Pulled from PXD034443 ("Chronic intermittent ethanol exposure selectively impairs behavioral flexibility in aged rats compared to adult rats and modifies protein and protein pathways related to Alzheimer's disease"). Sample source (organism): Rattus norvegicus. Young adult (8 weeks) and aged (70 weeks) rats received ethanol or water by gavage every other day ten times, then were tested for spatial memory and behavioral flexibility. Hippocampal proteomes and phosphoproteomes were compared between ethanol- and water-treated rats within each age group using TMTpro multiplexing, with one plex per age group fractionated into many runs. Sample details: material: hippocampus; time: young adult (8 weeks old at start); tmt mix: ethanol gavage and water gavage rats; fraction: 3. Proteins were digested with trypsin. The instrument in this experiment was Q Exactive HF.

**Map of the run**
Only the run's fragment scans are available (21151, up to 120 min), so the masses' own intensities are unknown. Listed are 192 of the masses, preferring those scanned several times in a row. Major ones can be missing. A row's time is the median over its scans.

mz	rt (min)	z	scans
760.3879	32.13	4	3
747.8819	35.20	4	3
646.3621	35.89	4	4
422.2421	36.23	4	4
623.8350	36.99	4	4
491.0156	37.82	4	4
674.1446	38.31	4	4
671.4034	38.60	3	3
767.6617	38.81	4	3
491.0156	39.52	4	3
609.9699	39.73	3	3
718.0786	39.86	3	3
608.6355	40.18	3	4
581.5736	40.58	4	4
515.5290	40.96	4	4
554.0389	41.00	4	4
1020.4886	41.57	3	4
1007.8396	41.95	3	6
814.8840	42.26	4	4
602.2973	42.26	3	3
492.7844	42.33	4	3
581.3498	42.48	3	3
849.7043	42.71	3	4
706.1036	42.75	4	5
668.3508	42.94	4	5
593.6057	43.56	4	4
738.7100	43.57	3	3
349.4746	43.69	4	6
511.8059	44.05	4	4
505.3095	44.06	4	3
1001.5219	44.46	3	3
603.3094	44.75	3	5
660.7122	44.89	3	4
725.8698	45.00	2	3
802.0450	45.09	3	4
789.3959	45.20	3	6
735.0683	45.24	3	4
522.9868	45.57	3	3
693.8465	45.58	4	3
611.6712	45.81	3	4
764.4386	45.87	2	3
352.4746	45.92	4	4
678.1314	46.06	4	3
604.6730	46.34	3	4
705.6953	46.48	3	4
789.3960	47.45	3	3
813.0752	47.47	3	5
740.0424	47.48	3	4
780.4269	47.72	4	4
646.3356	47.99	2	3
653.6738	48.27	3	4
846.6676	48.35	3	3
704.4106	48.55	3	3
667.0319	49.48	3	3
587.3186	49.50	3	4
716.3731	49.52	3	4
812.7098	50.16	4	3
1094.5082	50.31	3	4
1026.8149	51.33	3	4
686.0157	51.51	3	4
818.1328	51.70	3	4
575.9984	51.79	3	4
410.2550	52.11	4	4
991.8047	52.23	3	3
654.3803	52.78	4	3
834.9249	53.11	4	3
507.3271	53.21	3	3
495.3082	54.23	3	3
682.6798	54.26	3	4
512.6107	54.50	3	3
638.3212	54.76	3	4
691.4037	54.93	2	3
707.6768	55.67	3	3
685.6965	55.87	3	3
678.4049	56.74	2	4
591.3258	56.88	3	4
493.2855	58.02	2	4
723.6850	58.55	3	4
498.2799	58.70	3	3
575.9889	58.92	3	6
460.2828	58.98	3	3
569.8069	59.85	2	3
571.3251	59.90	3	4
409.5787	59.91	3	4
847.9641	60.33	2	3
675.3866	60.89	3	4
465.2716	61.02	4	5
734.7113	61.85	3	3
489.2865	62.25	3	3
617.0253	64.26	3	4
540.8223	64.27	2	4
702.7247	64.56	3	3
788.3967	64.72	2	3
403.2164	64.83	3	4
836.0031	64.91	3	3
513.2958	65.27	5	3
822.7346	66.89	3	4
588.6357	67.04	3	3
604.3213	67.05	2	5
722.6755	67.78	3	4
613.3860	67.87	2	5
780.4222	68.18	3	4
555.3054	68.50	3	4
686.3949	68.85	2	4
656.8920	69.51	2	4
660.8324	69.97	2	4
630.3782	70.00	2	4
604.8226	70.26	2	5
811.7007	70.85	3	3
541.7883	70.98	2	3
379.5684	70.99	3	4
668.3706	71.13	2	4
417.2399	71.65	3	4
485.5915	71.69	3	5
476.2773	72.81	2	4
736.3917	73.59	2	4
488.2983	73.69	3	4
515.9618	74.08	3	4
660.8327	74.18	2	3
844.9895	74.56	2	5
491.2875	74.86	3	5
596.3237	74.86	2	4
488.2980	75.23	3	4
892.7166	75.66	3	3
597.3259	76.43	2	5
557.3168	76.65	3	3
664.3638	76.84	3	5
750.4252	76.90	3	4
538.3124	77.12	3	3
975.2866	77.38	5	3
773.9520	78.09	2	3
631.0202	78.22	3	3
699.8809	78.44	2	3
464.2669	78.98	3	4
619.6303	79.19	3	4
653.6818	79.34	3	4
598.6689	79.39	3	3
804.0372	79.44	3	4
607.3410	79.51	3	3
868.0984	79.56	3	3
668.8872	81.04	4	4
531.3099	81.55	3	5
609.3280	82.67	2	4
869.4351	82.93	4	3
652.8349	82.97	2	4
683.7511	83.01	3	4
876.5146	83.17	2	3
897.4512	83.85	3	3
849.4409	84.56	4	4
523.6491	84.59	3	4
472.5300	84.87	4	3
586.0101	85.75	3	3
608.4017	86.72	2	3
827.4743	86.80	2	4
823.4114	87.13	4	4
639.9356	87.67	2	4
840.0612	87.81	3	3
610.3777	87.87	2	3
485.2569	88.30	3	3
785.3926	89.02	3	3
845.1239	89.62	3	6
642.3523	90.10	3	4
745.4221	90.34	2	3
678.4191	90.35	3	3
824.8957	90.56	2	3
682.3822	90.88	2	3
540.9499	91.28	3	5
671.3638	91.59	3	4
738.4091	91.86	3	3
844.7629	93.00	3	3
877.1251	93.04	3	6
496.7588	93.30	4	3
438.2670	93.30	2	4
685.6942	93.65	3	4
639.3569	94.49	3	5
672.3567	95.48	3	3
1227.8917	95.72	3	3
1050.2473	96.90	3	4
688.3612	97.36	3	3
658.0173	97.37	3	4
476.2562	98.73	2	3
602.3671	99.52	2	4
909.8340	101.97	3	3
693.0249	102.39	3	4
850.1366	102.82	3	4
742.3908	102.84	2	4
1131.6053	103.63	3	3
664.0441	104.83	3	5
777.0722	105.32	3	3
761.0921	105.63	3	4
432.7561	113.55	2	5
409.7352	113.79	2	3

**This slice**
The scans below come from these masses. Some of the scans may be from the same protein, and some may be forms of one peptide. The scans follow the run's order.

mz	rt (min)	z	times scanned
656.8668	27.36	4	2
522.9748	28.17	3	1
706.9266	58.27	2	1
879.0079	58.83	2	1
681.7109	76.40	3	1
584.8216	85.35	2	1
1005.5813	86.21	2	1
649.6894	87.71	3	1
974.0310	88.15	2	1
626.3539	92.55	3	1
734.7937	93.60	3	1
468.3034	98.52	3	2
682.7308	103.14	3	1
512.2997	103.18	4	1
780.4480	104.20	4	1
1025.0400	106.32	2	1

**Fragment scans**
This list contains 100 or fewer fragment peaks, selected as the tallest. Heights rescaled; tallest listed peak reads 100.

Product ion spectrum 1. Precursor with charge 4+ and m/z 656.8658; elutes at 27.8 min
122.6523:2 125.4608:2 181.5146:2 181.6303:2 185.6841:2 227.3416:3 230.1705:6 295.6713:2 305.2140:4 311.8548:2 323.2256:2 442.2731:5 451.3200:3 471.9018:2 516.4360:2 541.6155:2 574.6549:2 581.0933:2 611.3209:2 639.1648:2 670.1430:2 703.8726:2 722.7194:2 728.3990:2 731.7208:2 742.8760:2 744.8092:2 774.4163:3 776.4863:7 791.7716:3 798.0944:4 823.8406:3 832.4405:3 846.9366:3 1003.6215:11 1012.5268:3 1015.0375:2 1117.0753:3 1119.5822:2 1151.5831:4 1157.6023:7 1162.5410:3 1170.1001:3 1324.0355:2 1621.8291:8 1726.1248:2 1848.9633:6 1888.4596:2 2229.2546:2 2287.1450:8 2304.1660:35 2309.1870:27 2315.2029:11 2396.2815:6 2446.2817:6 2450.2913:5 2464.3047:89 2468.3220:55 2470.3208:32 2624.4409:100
Putative IDs:
1. [TMTpro]-HK[TMTpro]EQC[Carbamidomethyl]NSEARPVEK[TMTpro] 0.90
Annotated peaks: 2624.4409: parent | 1003.6215: b_3 | 1621.8291: b_8 | 776.4863: y_4 | 1848.9633: b_10 | 442.2731: b_1 | 305.2140: intact tag | 451.3200: y_1 | 846.9366: b_9++ | 728.3990: y_13+++

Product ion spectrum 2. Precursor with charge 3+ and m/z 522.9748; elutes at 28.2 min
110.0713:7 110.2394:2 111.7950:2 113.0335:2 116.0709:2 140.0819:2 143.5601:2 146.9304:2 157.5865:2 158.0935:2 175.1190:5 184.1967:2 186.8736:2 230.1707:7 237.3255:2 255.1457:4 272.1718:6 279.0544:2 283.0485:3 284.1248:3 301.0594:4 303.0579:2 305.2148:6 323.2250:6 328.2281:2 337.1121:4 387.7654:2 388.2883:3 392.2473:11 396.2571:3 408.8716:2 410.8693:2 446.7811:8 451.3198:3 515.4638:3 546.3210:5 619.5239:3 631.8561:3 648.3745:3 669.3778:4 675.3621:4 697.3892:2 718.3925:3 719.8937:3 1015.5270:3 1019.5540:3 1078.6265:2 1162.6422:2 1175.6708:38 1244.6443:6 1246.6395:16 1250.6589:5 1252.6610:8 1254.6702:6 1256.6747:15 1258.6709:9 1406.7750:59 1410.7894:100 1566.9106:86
Putative IDs:
1. [TMTpro]-SPGETSK[TMTpro]PR 0.99
Annotated peaks: 1566.9106: parent | 1175.6708: y_8 | 392.2473: b_1 | 446.7811: y_5++ | 305.2148: intact tag | 272.1718: y_2 | 546.3210: b_3 | 175.1190: y_1 | 675.3621: b_4 | 255.1457: y_2-NH3 | 648.3745: b_7++ | 396.2571: y_4++ | 1078.6265: y_7 | 158.0935: y_1-NH3

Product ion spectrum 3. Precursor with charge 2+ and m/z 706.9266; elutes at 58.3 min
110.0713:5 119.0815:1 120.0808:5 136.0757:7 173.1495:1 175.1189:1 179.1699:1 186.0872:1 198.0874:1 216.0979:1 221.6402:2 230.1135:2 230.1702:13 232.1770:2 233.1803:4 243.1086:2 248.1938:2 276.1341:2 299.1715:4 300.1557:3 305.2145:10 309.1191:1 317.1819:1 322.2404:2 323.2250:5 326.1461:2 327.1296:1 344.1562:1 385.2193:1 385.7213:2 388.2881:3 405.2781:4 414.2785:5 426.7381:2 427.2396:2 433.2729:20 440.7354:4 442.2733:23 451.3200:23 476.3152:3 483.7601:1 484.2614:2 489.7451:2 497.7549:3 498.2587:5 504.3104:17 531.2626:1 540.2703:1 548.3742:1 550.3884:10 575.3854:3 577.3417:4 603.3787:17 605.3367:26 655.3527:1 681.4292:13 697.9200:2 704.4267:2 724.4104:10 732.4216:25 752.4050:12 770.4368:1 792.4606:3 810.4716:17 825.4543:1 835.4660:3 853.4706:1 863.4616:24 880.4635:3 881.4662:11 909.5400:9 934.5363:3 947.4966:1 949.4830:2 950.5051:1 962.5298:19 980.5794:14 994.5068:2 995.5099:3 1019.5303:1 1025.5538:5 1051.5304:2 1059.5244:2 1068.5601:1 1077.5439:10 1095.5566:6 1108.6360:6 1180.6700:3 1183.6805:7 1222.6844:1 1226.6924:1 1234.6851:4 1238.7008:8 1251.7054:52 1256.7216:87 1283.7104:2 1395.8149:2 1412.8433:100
Putative IDs:
1. [TMTpro]-QAVEMVK[TMTpro] 0.99
Annotated peaks: 1412.8433: parent | 732.4216: b_4 | 863.4616: b_5 | 451.3200: y_1 | 433.2729: b_1 | 962.5298: b_6 | 504.3104: b_2 | 810.4716: y_4 | 603.3787: b_3 | 980.5794: y_6 | 681.4292: y_3 | 305.2145: intact tag | 550.3884: y_2 | 909.5400: y_5 | 405.2781: a_1 | 575.3854: a_3 | 835.4660: a_5 | 792.4606: y_4-H2O | 476.3152: a_2 | 300.1557: AVE internal | 934.5363: a_6 | 704.4267: a_4 | 697.9200: parent-H2O++

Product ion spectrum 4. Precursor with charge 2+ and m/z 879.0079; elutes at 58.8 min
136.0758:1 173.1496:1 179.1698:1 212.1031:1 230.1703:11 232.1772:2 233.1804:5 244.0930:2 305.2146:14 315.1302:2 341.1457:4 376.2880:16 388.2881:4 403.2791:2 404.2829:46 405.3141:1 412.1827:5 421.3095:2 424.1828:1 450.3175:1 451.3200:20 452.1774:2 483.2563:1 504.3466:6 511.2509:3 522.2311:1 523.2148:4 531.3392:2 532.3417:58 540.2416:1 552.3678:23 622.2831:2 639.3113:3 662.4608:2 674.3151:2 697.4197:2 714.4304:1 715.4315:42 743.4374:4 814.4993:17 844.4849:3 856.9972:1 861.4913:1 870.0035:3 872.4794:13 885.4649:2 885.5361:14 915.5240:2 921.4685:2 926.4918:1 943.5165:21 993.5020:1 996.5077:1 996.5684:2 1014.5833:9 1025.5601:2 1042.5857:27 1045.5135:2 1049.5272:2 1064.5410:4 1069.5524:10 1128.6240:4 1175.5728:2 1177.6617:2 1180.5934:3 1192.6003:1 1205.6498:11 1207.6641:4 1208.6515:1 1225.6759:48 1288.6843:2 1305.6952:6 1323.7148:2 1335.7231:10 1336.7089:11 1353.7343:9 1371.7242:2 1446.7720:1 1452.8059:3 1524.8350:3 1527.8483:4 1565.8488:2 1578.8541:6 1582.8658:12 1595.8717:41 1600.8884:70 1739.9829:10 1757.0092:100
Putative IDs:
1. [TMTpro]-VQPNEAVYTK[TMTpro] 0.99
Annotated peaks: 1757.0092: parent | 532.3417: b_2 | 1225.6759: y_8 | 404.2829: b_1 | 715.4315: y_3 | 1042.5857: b_7 | 552.3678: y_2 | 943.5165: b_6 | 451.3200: y_1 | 814.4993: y_4 | 376.2880: a_1 | 305.2146: intact tag | 885.5361: y_5 | 872.4794: b_5 | 1205.6498: b_8 | 1336.7089: y_9-NH3 | 1335.7231: y_9-H2O | 1353.7343: y_9 | 1014.5833: y_6 | 504.3466: a_2 | 412.1827: PNEA internal | 743.4374: b_4 | 1207.6641: y_8-H2O | 1128.6240: y_7 | 341.1457: PNE internal | 870.0035: parent-H2O++ | 511.2509: PNEAV internal | 844.4849: a_5 | 915.5240: a_6 | 315.1302: NEA internal | 674.3151: PNEAVY internal | 244.0930: NE internal | 697.4197: y_3-H2O | 1288.6843: b_9-H2O | 996.5684: y_6-H2O | 1025.5601: b_7-NH3 | 1177.6617: a_8 | 212.1031: PN internal | 1208.6515: y_8-NH3 | 926.4918: b_6-NH3 | 136.0758: immonium Y

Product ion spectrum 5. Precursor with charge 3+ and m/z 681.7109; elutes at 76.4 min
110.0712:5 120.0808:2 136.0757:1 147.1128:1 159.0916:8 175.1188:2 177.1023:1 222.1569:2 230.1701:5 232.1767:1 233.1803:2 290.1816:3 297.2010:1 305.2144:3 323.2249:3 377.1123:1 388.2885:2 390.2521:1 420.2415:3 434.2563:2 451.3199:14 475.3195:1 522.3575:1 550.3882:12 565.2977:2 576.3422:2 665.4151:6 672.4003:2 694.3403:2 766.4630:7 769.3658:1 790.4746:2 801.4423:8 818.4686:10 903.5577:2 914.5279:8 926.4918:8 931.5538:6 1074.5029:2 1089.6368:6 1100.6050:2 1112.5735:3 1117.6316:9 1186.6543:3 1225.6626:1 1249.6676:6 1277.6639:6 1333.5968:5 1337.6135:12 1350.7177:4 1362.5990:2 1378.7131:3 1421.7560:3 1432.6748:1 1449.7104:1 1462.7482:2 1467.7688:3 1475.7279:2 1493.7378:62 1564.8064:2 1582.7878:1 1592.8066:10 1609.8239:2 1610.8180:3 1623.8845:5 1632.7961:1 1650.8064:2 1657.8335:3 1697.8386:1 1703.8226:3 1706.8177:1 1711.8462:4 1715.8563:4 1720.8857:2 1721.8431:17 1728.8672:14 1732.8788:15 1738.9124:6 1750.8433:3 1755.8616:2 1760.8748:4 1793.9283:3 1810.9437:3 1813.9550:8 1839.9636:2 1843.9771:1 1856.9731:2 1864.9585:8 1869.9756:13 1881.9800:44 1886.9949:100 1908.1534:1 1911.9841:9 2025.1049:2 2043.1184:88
Putative IDs:
1. [TMTpro]-DRLELWC[Carbamidomethyl]TDVK[TMTpro] 0.99
Annotated peaks: 2043.1184: parent | 1493.7378: b_9 | 451.3199: y_1 | 550.3882: y_2 | 818.4686: b_4 | 1592.8066: b_10 | 1117.6316: b_6 | 801.4423: b_4-NH3 | 914.5279: b_5-NH3 | 159.0916: immonium W | 926.4918: y_5 | 766.4630: y_4 | 1249.6676: a_7 | 1089.6368: a_6 | 1277.6639: b_7 | 665.4151: y_3 | 931.5538: b_5 | 1623.8845: y_10 | 1350.7177: a_8 | 1378.7131: b_8 | 305.2144: intact tag | 1112.5735: y_6 | 420.2415: b_1 | 576.3422: b_2 | 1100.6050: b_6-NH3 | 790.4746: a_4 | 903.5577: a_5 | 1564.8064: a_10 | 672.4003: b_3-NH3 | 1475.7279: b_9-H2O | 1225.6626: y_7 | 377.1123: C[Carbamidomethyl]TD internal

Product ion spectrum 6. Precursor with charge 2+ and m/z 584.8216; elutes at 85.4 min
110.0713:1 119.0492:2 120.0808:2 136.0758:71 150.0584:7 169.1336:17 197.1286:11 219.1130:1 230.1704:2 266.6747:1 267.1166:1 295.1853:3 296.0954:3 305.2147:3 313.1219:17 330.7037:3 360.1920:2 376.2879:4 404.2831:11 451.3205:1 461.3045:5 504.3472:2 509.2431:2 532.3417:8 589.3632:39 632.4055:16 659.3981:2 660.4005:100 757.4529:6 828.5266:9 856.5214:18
Putative IDs:
1. [TMTpro]-VGAGAPVYM 0.99
Annotated peaks: 660.4005: b_5 | 136.0758: immonium Y | 589.3632: b_4 | 856.5214: b_7 | 313.1219: y_2 | 169.1336: PV-CO internal | 632.4055: a_5 | 404.2831: b_1 | 197.1286: PV internal | 828.5266: a_7 | 532.3417: b_3 | 150.0584: y_1 | 757.4529: b_6 | 461.3045: b_2 | 376.2879: a_1 | 305.2147: intact tag | 504.3472: a_3 | 360.1920: PVY internal | 509.2431: y_4

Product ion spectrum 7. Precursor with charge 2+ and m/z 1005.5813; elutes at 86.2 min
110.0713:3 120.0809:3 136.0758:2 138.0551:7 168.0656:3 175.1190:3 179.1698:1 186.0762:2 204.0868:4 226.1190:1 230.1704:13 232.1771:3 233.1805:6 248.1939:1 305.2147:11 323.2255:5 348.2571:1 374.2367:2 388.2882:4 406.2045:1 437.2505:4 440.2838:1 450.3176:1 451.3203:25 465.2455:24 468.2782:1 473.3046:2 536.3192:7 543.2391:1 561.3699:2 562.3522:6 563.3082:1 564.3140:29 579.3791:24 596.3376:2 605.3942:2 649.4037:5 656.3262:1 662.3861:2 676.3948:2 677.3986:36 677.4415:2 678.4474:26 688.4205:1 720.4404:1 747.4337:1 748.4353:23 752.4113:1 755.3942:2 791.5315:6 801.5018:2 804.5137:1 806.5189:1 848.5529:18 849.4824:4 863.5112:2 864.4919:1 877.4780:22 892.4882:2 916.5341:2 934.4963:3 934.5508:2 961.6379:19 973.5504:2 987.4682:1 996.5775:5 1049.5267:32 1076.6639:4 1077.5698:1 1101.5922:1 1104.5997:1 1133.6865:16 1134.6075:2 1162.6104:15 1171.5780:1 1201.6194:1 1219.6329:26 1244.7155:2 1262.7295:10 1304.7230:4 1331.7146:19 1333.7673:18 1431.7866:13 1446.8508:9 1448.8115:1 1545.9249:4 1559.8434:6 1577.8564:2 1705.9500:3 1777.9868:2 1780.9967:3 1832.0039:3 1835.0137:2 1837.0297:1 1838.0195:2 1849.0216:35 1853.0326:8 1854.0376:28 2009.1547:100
Putative IDs:
1. [TMTpro]-C[Carbamidomethyl]VIAEGDLGIVQK[TMTpro] 0.99
Annotated peaks: 677.3986: b_3 | 1049.5267: b_7 | 564.3140: b_2 | 1219.6329: b_9 | 678.4474: y_3 | 451.3203: y_1 | 579.3791: y_2 | 465.2455: b_1 | 748.4353: b_4 | 877.4780: b_5 | 961.6379: y_6 | 1333.7673: y_10 | 848.5529: y_5 | 1133.6865: y_8 | 1162.6104: b_8 | 1431.7866: b_11 | 305.2147: intact tag | 1262.7295: y_9 | 1446.8508: y_11 | 536.3192: a_2 | 562.3522: y_2-NH3 | 1559.8434: b_12 | 791.5315: y_4 | 996.5775: parent-H2O++ | 649.4037: a_3 | 1545.9249: y_12 | 1076.6639: y_7 | 849.4824: a_5 | 437.2505: a_1 | 934.4963: b_6 | 561.3699: y_2-H2O | 1244.7155: y_9-H2O | 720.4404: a_4 | 1201.6194: b_9-H2O

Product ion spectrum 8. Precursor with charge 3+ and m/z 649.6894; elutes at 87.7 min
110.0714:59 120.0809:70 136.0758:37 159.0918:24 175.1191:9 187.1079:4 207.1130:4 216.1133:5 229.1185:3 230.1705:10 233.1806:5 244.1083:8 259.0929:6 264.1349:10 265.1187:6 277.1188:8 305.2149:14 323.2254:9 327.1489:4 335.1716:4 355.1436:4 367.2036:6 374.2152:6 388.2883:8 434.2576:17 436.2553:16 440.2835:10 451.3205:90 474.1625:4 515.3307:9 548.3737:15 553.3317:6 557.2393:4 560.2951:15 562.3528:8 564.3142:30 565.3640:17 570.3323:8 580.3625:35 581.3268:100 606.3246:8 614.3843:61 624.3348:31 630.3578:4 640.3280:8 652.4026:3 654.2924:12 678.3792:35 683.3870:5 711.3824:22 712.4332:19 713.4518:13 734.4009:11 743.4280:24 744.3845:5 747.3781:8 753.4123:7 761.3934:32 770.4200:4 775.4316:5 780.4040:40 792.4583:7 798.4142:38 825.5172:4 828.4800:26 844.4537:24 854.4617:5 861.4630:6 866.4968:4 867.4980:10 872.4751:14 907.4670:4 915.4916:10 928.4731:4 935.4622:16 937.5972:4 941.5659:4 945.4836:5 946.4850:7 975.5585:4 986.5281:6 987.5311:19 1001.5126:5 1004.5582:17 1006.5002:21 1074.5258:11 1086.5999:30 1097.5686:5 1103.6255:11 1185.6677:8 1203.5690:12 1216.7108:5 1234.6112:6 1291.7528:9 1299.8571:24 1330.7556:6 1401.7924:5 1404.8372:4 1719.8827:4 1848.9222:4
Putative IDs:
1. [TMTpro]-EFPPC[Carbamidomethyl]AIDVYK[TMTpro] 0.99
Annotated peaks: 581.3268: b_2 | 451.3205: y_1 | 120.0809: immonium F | 614.3843: y_2 | 136.0758: immonium Y | 678.3792: b_3 | 828.4800: y_4 | 1006.5002: b_6 | 434.2576: b_1 | 935.4622: b_5 | 305.2149: intact tag | 713.4518: y_3 | 654.2924: PPC[Carbamidomethyl]AID internal | 1234.6112: b_8 | 553.3317: a_2 | 775.4316: b_4 | 557.2393: PC[Carbamidomethyl]AID internal | 907.4670: a_5 | 941.5659: y_5 | 355.1436: PPC[Carbamidomethyl] internal
Probable second peptide in the scan: [TMTpro]-YGDILHVINASDDEWWQAR (4+), giving 175.1191: y_1 | 374.2152: y_3 | 560.2951: y_4 | 640.3280: b_3 | 753.4123: b_4 | 866.4968: b_5

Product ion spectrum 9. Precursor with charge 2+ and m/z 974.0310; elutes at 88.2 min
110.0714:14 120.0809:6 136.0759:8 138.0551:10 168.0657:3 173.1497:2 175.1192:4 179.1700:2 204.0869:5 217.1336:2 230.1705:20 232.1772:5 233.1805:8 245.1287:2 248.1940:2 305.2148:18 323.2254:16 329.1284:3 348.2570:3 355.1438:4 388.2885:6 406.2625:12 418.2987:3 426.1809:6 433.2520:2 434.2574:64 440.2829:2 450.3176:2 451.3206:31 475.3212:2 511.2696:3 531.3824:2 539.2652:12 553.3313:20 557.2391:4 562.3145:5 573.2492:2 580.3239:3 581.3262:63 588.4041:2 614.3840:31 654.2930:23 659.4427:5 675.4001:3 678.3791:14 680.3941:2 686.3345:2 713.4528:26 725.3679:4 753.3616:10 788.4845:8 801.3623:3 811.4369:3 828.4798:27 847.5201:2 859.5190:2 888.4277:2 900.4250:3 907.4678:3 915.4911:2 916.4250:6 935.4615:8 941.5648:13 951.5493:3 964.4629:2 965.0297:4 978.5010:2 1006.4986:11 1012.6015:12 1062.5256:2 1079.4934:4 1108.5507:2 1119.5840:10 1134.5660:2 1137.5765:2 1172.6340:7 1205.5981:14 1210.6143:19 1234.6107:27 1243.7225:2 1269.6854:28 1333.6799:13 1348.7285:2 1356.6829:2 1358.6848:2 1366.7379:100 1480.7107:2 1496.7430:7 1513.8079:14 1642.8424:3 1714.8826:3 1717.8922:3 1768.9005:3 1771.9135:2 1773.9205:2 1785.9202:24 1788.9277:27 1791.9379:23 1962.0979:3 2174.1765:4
Same neutral mass as scan 8, at another charge and at about the same time. The peaks in common include that scan's b_5, b_6, b_8, y_1, y_2, y_3, y_4 and y_5.
Putative IDs:
1. [TMTpro]-EFPPC[Carbamidomethyl]AIDVYK[TMTpro] 0.99
Annotated peaks: 1366.7379: y_9 | 434.2574: b_1 | 581.3262: b_2 | 451.3206: y_1 | 614.3840: y_2 | 1269.6854: y_8 | 1234.6107: b_8 | 828.4798: y_4 | 713.4528: y_3 | 654.2930: PPC[Carbamidomethyl]AID internal | 553.3313: a_2 | 305.2148: intact tag | 678.3791: b_3 | 1513.8079: y_10 | 941.5648: y_5 | 1333.6799: b_9 | 539.2652: PPC[Carbamidomethyl]AI internal | 406.2625: a_1 | 1012.6015: y_6 | 1006.4986: b_6 | 1119.5840: b_7 | 136.0759: immonium Y | 935.4615: b_5 | 1496.7430: b_10 | 1172.6340: y_7 | 120.0809: immonium F | 426.1809: PPC[Carbamidomethyl]A internal | 965.0297: parent-H2O++ | 355.1438: PPC[Carbamidomethyl] internal | 557.2391: PC[Carbamidomethyl]AID internal | 907.4678: a_5 | 329.1284: PC[Carbamidomethyl]A internal | 978.5010: a_6 | 1348.7285: y_9-H2O | 217.1336: FP-CO internal | 245.1287: FP internal

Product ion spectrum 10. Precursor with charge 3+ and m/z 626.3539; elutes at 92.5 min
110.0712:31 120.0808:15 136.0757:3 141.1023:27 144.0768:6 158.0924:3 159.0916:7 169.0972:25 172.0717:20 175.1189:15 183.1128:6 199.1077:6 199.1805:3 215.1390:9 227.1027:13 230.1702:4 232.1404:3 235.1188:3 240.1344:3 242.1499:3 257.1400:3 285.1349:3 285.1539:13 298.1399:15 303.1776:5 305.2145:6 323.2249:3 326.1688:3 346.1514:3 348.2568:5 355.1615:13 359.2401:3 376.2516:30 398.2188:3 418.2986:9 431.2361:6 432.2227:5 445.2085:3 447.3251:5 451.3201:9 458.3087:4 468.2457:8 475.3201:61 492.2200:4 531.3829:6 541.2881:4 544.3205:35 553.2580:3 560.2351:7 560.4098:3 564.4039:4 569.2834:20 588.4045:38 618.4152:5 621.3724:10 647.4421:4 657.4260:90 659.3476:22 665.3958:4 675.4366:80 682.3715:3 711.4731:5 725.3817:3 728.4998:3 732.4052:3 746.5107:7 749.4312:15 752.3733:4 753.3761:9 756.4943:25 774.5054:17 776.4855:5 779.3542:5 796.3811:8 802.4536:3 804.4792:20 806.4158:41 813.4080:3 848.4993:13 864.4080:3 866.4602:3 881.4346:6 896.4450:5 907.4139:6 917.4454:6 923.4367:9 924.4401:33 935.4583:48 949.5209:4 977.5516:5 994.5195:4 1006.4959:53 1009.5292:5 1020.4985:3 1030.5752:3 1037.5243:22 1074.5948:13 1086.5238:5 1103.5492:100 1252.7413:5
Putative IDs:
1. [TMTpro]-AVISVPAEFDLQQR 0.99
Annotated peaks: 1103.5492: y_9 | 657.4260: b_4-H2O | 675.4366: b_4 | 475.3201: b_2 | 1006.4959: y_8 | 935.4583: y_7 | 806.4158: y_6 | 588.4045: b_3 | 544.3205: y_4 | 376.2516: b_1 | 141.1023: PA-CO internal | 169.0972: PA internal | 756.4943: b_5-H2O | 659.3476: y_5 | 774.5054: b_5 | 298.1399: PAE internal | 175.1189: y_1 | 120.0808: immonium F | 468.2457: y_12+++ | 746.5107: a_5 | 560.2351: PAEFD internal | 431.2361: y_3 | 305.2145: intact tag | 917.4454: y_7-H2O | 447.3251: a_2 | 1086.5238: y_9-NH3 | 303.1776: y_2 | 348.2568: a_1 | 647.4421: a_4 | 445.2085: PAEF internal | 158.0924: y_1-NH3 | 560.4098: a_3 | 242.1499: LQ internal

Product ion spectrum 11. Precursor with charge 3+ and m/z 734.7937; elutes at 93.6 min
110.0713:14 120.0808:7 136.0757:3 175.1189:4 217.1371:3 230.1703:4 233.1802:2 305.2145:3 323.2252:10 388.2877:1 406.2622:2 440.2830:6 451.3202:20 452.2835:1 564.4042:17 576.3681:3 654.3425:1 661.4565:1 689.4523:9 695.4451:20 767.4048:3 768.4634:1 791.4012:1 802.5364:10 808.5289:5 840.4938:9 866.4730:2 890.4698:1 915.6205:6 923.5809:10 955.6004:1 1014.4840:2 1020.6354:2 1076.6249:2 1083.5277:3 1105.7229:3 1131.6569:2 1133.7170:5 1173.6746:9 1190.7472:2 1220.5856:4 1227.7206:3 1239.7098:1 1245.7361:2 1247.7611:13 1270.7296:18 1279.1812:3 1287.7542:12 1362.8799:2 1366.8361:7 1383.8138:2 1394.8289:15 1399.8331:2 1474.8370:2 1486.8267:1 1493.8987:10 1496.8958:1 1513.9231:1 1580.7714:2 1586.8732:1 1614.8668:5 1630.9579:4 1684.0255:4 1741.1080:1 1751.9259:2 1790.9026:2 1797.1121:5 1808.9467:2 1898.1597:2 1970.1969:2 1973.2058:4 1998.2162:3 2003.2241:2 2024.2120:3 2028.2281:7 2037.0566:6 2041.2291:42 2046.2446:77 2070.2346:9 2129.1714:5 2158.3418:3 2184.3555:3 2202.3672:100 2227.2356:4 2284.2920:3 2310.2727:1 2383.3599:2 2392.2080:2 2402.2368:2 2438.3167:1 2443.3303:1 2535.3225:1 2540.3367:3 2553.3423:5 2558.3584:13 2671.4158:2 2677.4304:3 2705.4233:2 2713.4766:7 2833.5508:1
Putative IDs:
1. [TMTpro]-TLGLILPPPRPPLAVTSR 0.99
Annotated peaks: 2202.3672: parent | 1270.7296: y_12-NH3 | 1287.7542: y_12 | 802.5364: b_5 | 840.4938: y_8 | 689.4523: b_4 | 1173.6746: y_11-NH3 | 915.6205: b_6 | 1797.1121: y_17 | 1684.0255: y_16 | 175.1189: y_1 | 305.2145: intact tag | 576.3681: b_3 | 1076.6249: y_10-NH3 | 1383.8138: y_13-NH3 | 1362.8799: b_10 | 406.2622: b_1 | 1513.9231: y_14 | 1741.1080: b_14 | 661.4565: a_4 | 1496.8958: y_14-NH3

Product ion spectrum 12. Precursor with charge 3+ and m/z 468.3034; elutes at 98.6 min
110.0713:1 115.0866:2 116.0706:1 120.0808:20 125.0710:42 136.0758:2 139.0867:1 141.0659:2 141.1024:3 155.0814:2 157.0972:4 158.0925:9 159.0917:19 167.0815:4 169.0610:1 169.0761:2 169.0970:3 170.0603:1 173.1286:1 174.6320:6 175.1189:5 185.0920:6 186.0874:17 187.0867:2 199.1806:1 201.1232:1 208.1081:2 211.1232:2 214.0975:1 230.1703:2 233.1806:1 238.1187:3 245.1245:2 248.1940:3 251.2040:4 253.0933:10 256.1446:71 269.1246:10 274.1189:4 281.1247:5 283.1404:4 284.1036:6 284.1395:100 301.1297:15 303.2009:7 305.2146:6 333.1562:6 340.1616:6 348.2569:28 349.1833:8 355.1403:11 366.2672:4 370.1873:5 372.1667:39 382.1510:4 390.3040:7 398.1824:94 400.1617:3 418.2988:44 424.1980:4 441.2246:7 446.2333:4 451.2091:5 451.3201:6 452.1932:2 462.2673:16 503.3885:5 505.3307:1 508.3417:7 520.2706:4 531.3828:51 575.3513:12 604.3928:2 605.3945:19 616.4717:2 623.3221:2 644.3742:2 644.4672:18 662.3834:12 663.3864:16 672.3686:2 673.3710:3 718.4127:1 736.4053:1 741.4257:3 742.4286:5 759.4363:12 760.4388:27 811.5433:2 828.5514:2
Putative IDs:
1. [TMTpro]-LILPSIISSR 0.99
Annotated peaks: 531.3828: b_2 | 418.2988: b_1 | 644.4672: b_3 | 462.2673: y_4 | 575.3513: y_5 | 759.4363: y_7 | 662.3834: y_6 | 158.0925: y_1-NH3 | 349.1833: y_3 | 390.3040: a_1 | 305.2146: intact tag | 503.3885: a_2 | 175.1189: y_1 | 741.4257: y_7-H2O | 644.3742: y_6-H2O | 828.5514: b_5 | 616.4717: a_3 | 245.1245: y_2-NH3

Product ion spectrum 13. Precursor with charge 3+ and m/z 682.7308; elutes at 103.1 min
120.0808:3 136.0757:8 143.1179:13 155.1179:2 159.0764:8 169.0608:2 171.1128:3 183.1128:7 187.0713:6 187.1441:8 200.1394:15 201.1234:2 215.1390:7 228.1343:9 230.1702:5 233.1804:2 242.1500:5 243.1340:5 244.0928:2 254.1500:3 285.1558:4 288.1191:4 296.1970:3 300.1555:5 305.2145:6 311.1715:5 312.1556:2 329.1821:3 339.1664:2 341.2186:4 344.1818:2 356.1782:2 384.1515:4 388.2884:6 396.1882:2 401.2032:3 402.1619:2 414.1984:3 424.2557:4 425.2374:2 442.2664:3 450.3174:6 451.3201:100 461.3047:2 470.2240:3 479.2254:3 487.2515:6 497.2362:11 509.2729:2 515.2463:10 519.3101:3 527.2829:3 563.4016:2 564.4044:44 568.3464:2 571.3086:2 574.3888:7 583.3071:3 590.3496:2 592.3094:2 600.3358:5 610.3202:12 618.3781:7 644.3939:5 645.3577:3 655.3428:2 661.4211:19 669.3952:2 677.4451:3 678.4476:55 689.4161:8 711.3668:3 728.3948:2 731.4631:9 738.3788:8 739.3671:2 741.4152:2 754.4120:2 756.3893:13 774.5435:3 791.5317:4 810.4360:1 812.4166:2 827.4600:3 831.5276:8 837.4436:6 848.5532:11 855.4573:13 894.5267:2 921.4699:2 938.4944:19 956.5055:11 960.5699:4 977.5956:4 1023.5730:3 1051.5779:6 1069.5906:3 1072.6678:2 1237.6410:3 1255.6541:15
Putative IDs:
1. TGEGGLLQVTLEGINLK[TMTpro] 0.99
Annotated peaks: 451.3201: y_1 | 678.4476: y_3 | 564.4044: y_2 | 661.4211: y_3-NH3 | 938.4944: b_10-H2O | 1255.6541: b_13 | 200.1394: QV-CO internal | 855.4573: b_9 | 143.1179: GL-CO internal | 756.3893: b_8 | 610.3202: b_7-H2O | 848.5532: y_5 | 497.2362: b_6-H2O | 956.5055: b_10 | 515.2463: b_6 | 228.1343: QV internal | 159.0764: b_2 | 831.5276: y_5-NH3 | 187.1441: TL-CO internal | 738.3788: b_8-H2O | 215.1390: TL internal | 183.1128: VT-H2O internal | 837.4436: b_9-H2O | 1051.5779: b_11-H2O | 487.2515: a_6 | 305.2145: intact tag | 187.0713: GE internal | 311.1715: QVT-H2O internal | 300.1555: LEG internal | 243.1340: LE internal | 242.1500: LQ internal | 977.5956: y_6 | 384.1515: b_5-H2O | 288.1191: b_3 | 285.1558: GIN internal | 960.5699: y_6-NH3 | 341.2186: LQV internal | 791.5317: y_4 | 171.1128: GL internal | 1237.6410: b_13-H2O | 329.1821: QVT internal | 401.2032: TLEG internal | 442.2664: LQVT internal | 1069.5906: b_11 | 414.1984: EGIN internal | 827.4600: a_9 | 739.3671: b_8-NH3 | 344.1818: TLE internal | 244.0928: GEG internal | 169.0608: GE-H2O internal | 402.1619: b_5 | 201.1234: VT internal | 728.3948: a_8 | 1072.6678: y_7-H2O

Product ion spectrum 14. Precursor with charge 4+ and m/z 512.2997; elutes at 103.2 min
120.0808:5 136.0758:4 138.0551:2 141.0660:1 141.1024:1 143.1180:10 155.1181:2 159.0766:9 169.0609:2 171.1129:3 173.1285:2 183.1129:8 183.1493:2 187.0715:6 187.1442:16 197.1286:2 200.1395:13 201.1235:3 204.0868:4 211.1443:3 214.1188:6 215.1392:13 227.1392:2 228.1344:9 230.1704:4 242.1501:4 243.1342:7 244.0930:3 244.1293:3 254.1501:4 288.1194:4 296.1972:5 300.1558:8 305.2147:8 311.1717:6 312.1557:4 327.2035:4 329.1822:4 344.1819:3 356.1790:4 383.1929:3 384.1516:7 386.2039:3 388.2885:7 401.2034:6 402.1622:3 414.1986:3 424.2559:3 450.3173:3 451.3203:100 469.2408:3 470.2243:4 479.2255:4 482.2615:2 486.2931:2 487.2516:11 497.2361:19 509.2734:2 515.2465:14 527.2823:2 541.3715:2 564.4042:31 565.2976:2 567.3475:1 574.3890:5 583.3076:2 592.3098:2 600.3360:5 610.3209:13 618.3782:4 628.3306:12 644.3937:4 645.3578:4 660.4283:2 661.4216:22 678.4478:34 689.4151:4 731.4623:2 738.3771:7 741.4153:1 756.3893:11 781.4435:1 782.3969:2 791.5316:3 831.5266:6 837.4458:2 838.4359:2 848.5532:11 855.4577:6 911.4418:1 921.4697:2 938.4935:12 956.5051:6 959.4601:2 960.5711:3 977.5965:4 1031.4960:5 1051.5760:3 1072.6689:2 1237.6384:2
Same neutral mass as scan 13, in a different charge state and at about the same time. The peaks in common include scan 13's b_9, b_10, y_1, y_2, y_3, y_4, y_5 and y_6.
Putative IDs:
1. TGEGGLLQVTLEGINLK[TMTpro] 0.99
Annotated peaks: 451.3203: y_1 | 678.4478: y_3 | 564.4042: y_2 | 661.4216: y_3-NH3 | 497.2361: b_6-H2O | 187.1442: TL-CO internal | 515.2465: b_6 | 610.3209: b_7-H2O | 215.1392: TL internal | 200.1395: QV-CO internal | 938.4935: b_10-H2O | 628.3306: b_7 | 848.5532: y_5 | 756.3893: b_8 | 487.2516: a_6 | 143.1180: GL-CO internal | 159.0766: b_2 | 228.1344: QV internal | 183.1129: VT-H2O internal | 300.1558: LEG internal | 305.2147: intact tag | 738.3771: b_8-H2O | 243.1342: LE internal | 384.1516: b_5-H2O | 187.0715: GE internal | 855.4577: b_9 | 311.1717: QVT-H2O internal | 956.5051: b_10 | 831.5266: y_5-NH3 | 401.2034: TLEG internal | 600.3360: a_7 | 329.1822: QVT internal | 288.1194: b_3 | 977.5965: y_6 | 242.1501: LQ internal | 344.1819: TLE internal | 402.1622: b_5 | 1051.5760: b_11-H2O | 171.1129: GL internal | 791.5316: y_4 | 244.0930: GEG internal | 201.1235: VT internal | 414.1986: EGIN internal | 960.5711: y_6-NH3 | 169.0609: GE-H2O internal | 837.4458: b_9-H2O | 197.1286: TL-H2O internal | 173.1285: VT-CO internal | 1237.6384: b_13-H2O | 838.4359: b_9-NH3 | 1072.6689: y_7-H2O | 141.0660: b_2-H2O

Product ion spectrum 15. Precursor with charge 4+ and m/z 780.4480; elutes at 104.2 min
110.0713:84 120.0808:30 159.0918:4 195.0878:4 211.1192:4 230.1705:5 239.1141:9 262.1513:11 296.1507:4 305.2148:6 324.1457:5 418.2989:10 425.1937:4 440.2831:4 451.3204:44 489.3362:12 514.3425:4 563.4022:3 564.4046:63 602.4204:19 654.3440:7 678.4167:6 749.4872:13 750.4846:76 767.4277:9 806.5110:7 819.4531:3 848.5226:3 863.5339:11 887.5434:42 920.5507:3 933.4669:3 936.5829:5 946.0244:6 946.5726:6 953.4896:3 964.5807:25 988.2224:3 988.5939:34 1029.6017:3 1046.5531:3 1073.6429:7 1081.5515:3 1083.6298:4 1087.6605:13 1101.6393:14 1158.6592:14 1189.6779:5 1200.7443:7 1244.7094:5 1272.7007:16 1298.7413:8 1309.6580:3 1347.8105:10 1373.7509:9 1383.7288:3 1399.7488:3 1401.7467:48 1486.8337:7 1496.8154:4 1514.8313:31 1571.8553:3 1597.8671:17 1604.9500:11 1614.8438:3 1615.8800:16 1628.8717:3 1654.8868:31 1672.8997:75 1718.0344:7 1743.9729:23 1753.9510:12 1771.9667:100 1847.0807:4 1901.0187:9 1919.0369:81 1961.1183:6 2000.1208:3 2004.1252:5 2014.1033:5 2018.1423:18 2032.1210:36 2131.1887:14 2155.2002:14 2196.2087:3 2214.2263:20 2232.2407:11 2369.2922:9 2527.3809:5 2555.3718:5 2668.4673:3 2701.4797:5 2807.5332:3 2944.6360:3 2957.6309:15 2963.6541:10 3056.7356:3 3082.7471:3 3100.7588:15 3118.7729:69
Putative IDs:
1. [TMTpro]-IAIFGGTHGNELTGVFLVTHWLK[TMTpro] 0.99
Annotated peaks: 1771.9667: b_15 | 110.0713: immonium H | 1919.0369: b_16 | 750.4846: y_3 | 1672.8997: b_14 | 3118.7729: parent | 564.4046: y_2 | 1401.7467: b_11 | 451.3204: y_1 | 887.5434: y_4 | 2032.1210: b_17 | 988.5939: y_5 | 1514.8313: b_12 | 1654.8868: b_14-H2O | 120.0808: immonium F | 964.5807: b_7 | 1743.9729: a_15 | 2214.2263: b_19-H2O | 602.4204: b_3 | 2018.1423: y_15 | 1597.8671: b_13-H2O | 1615.8800: b_13 | 1272.7007: b_10 | 1101.6393: b_8 | 1158.6592: b_9 | 2155.2002: y_16 | 2131.1887: b_18 | 749.4872: b_4 | 1087.6605: y_6 | 489.3362: b_2 | 1753.9510: b_15-H2O | 2232.2407: b_19 | 1604.9500: y_11 | 863.5339: b_6 | 418.2989: b_1 | 1347.8105: y_8 | 1373.7509: a_11 | 239.1141: TH internal | 1901.0187: b_16-H2O | 2369.2922: b_20 | 1486.8337: a_12 | 1718.0344: y_12 | 1200.7443: y_7 | 1073.6429: a_8 | 806.5110: b_5 | 1961.1183: y_14 | 946.5726: b_7-H2O | 305.2148: intact tag | 1244.7094: a_10 | 324.1457: HW internal | 936.5829: a_7 | 2555.3718: b_21 | 2014.1033: b_17-H2O | 2004.1252: a_17 | 2701.4797: y_22 | 2527.3809: a_21 | 159.0918: immonium W | 1083.6298: b_8-H2O | 211.1192: TH-CO internal | 195.0878: HG internal | 425.1937: THW internal | 296.1507: HW-CO internal | 1496.8154: b_12-H2O | 1847.0807: y_13 | 2000.1208: y_15-H2O | 1383.7288: b_11-H2O | 2668.4673: b_22

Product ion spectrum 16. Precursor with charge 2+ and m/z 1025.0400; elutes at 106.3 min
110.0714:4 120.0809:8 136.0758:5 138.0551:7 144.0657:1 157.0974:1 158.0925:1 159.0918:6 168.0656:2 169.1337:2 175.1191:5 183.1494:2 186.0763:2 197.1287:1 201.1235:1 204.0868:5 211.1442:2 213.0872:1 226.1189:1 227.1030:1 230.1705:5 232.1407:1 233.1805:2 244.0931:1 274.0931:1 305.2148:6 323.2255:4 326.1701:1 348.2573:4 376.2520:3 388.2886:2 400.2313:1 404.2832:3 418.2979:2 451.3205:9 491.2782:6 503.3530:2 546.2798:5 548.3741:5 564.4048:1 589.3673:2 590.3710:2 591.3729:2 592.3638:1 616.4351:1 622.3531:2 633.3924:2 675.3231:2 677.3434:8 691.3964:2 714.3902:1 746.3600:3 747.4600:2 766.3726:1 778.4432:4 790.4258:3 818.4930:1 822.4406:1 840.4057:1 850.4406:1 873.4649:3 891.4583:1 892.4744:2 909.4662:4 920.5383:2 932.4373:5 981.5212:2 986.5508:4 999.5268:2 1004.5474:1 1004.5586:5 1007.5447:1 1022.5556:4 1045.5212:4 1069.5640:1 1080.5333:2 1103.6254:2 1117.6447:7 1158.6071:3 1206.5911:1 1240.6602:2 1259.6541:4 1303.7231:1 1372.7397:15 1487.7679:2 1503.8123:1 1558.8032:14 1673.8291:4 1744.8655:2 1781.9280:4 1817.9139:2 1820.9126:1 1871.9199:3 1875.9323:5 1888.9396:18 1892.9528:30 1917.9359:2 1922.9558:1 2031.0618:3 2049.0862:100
Putative IDs:
1. [TMTpro]-ADADLTLLWAEWQGR 0.99
Annotated peaks: 2049.0862: parent | 1372.7397: y_11 | 1558.8032: y_13 | 677.3434: b_4 | 1117.6447: b_8 | 491.2782: b_2 | 159.0918: immonium W | 305.2148: intact tag | 546.2798: y_4 | 175.1191: y_1 | 932.4373: y_7 | 1004.5586: b_7 | 1259.6541: y_10 | 348.2573: a_1 | 1673.8291: y_14 | 986.5508: b_7-H2O | 1045.5212: y_8 | 376.2520: b_1 | 790.4258: b_5 | 873.4649: b_6-H2O | 746.3600: y_6 | 1158.6071: y_9 | 1487.7679: y_12 | 675.3231: y_5 | 1303.7231: b_9 | 1503.8123: b_11 | 232.1407: y_2 | 158.0925: y_1-NH3
Probable second peptide in the scan: [TMTpro]-EALSIIGDINTTTVSTPMPPPVDDSWLQVQSVPAGR (4+), giving 400.2313: y_4 | 714.3902: y_7 | 818.4930: b_5 | 1103.6254: b_8

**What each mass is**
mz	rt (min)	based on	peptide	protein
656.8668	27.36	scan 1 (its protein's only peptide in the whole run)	[TMTpro]-HK[TMTpro]EQC[Carbamidomethyl]NSEARPVEK[TMTpro]	Zinc finger HIT domain-containing protein 3 (A6HHM7) (rests on one peptide)
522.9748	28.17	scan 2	[TMTpro]-SPGETSK[TMTpro]PR	Nsfl1c
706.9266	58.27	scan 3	[TMTpro]-QAVEMVK[TMTpro]	Hspa13
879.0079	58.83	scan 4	[TMTpro]-VQPNEAVYTK[TMTpro]	G6pdx
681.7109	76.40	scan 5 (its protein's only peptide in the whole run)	[TMTpro]-DRLELWC[Carbamidomethyl]TDVK[TMTpro]	Psmd13 (rests on one peptide)
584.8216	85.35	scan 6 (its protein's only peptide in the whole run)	[TMTpro]-VGAGAPVYM	Core Histone H2A/H2B/H3 domain-containing protein (A0ABK0LRD2) (rests on one peptide)
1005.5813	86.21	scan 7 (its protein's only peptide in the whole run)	[TMTpro]-C[Carbamidomethyl]VIAEGDLGIVQK[TMTpro]	Bpnt1 (rests on one peptide)
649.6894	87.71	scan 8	[TMTpro]-EFPPC[Carbamidomethyl]AIDVYK[TMTpro]	Aspa
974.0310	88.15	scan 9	[TMTpro]-EFPPC[Carbamidomethyl]AIDVYK[TMTpro]	Aspa
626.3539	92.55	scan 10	[TMTpro]-AVISVPAEFDLQQR	Hspa13
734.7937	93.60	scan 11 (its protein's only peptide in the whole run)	[TMTpro]-TLGLILPPPRPPLAVTSR	Adgrb2 (rests on one peptide)
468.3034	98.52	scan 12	[TMTpro]-LILPSIISSR	Selenbp1
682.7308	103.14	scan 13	TGEGGLLQVTLEGINLK[TMTpro]	Madd
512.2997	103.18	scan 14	TGEGGLLQVTLEGINLK[TMTpro]	Madd
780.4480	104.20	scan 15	[TMTpro]-IAIFGGTHGNELTGVFLVTHWLK[TMTpro]	Aspa
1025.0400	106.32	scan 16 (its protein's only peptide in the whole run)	[TMTpro]-ADADLTLLWAEWQGR	Dhrs7 (rests on one peptide)

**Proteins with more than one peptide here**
- Scans 3 and 10: 2 peptides of Heat shock 70 kDa protein 13 (Hspa13, O35162). These scans cover residues 170-183 and 290-296 of its 471 residues.
- Scans 8, 9 and 15: 2 peptides of Aspartoacylase (Aspa, Q9R1T5). These scans cover residues 13-35 and 213-223 of its 312 residues.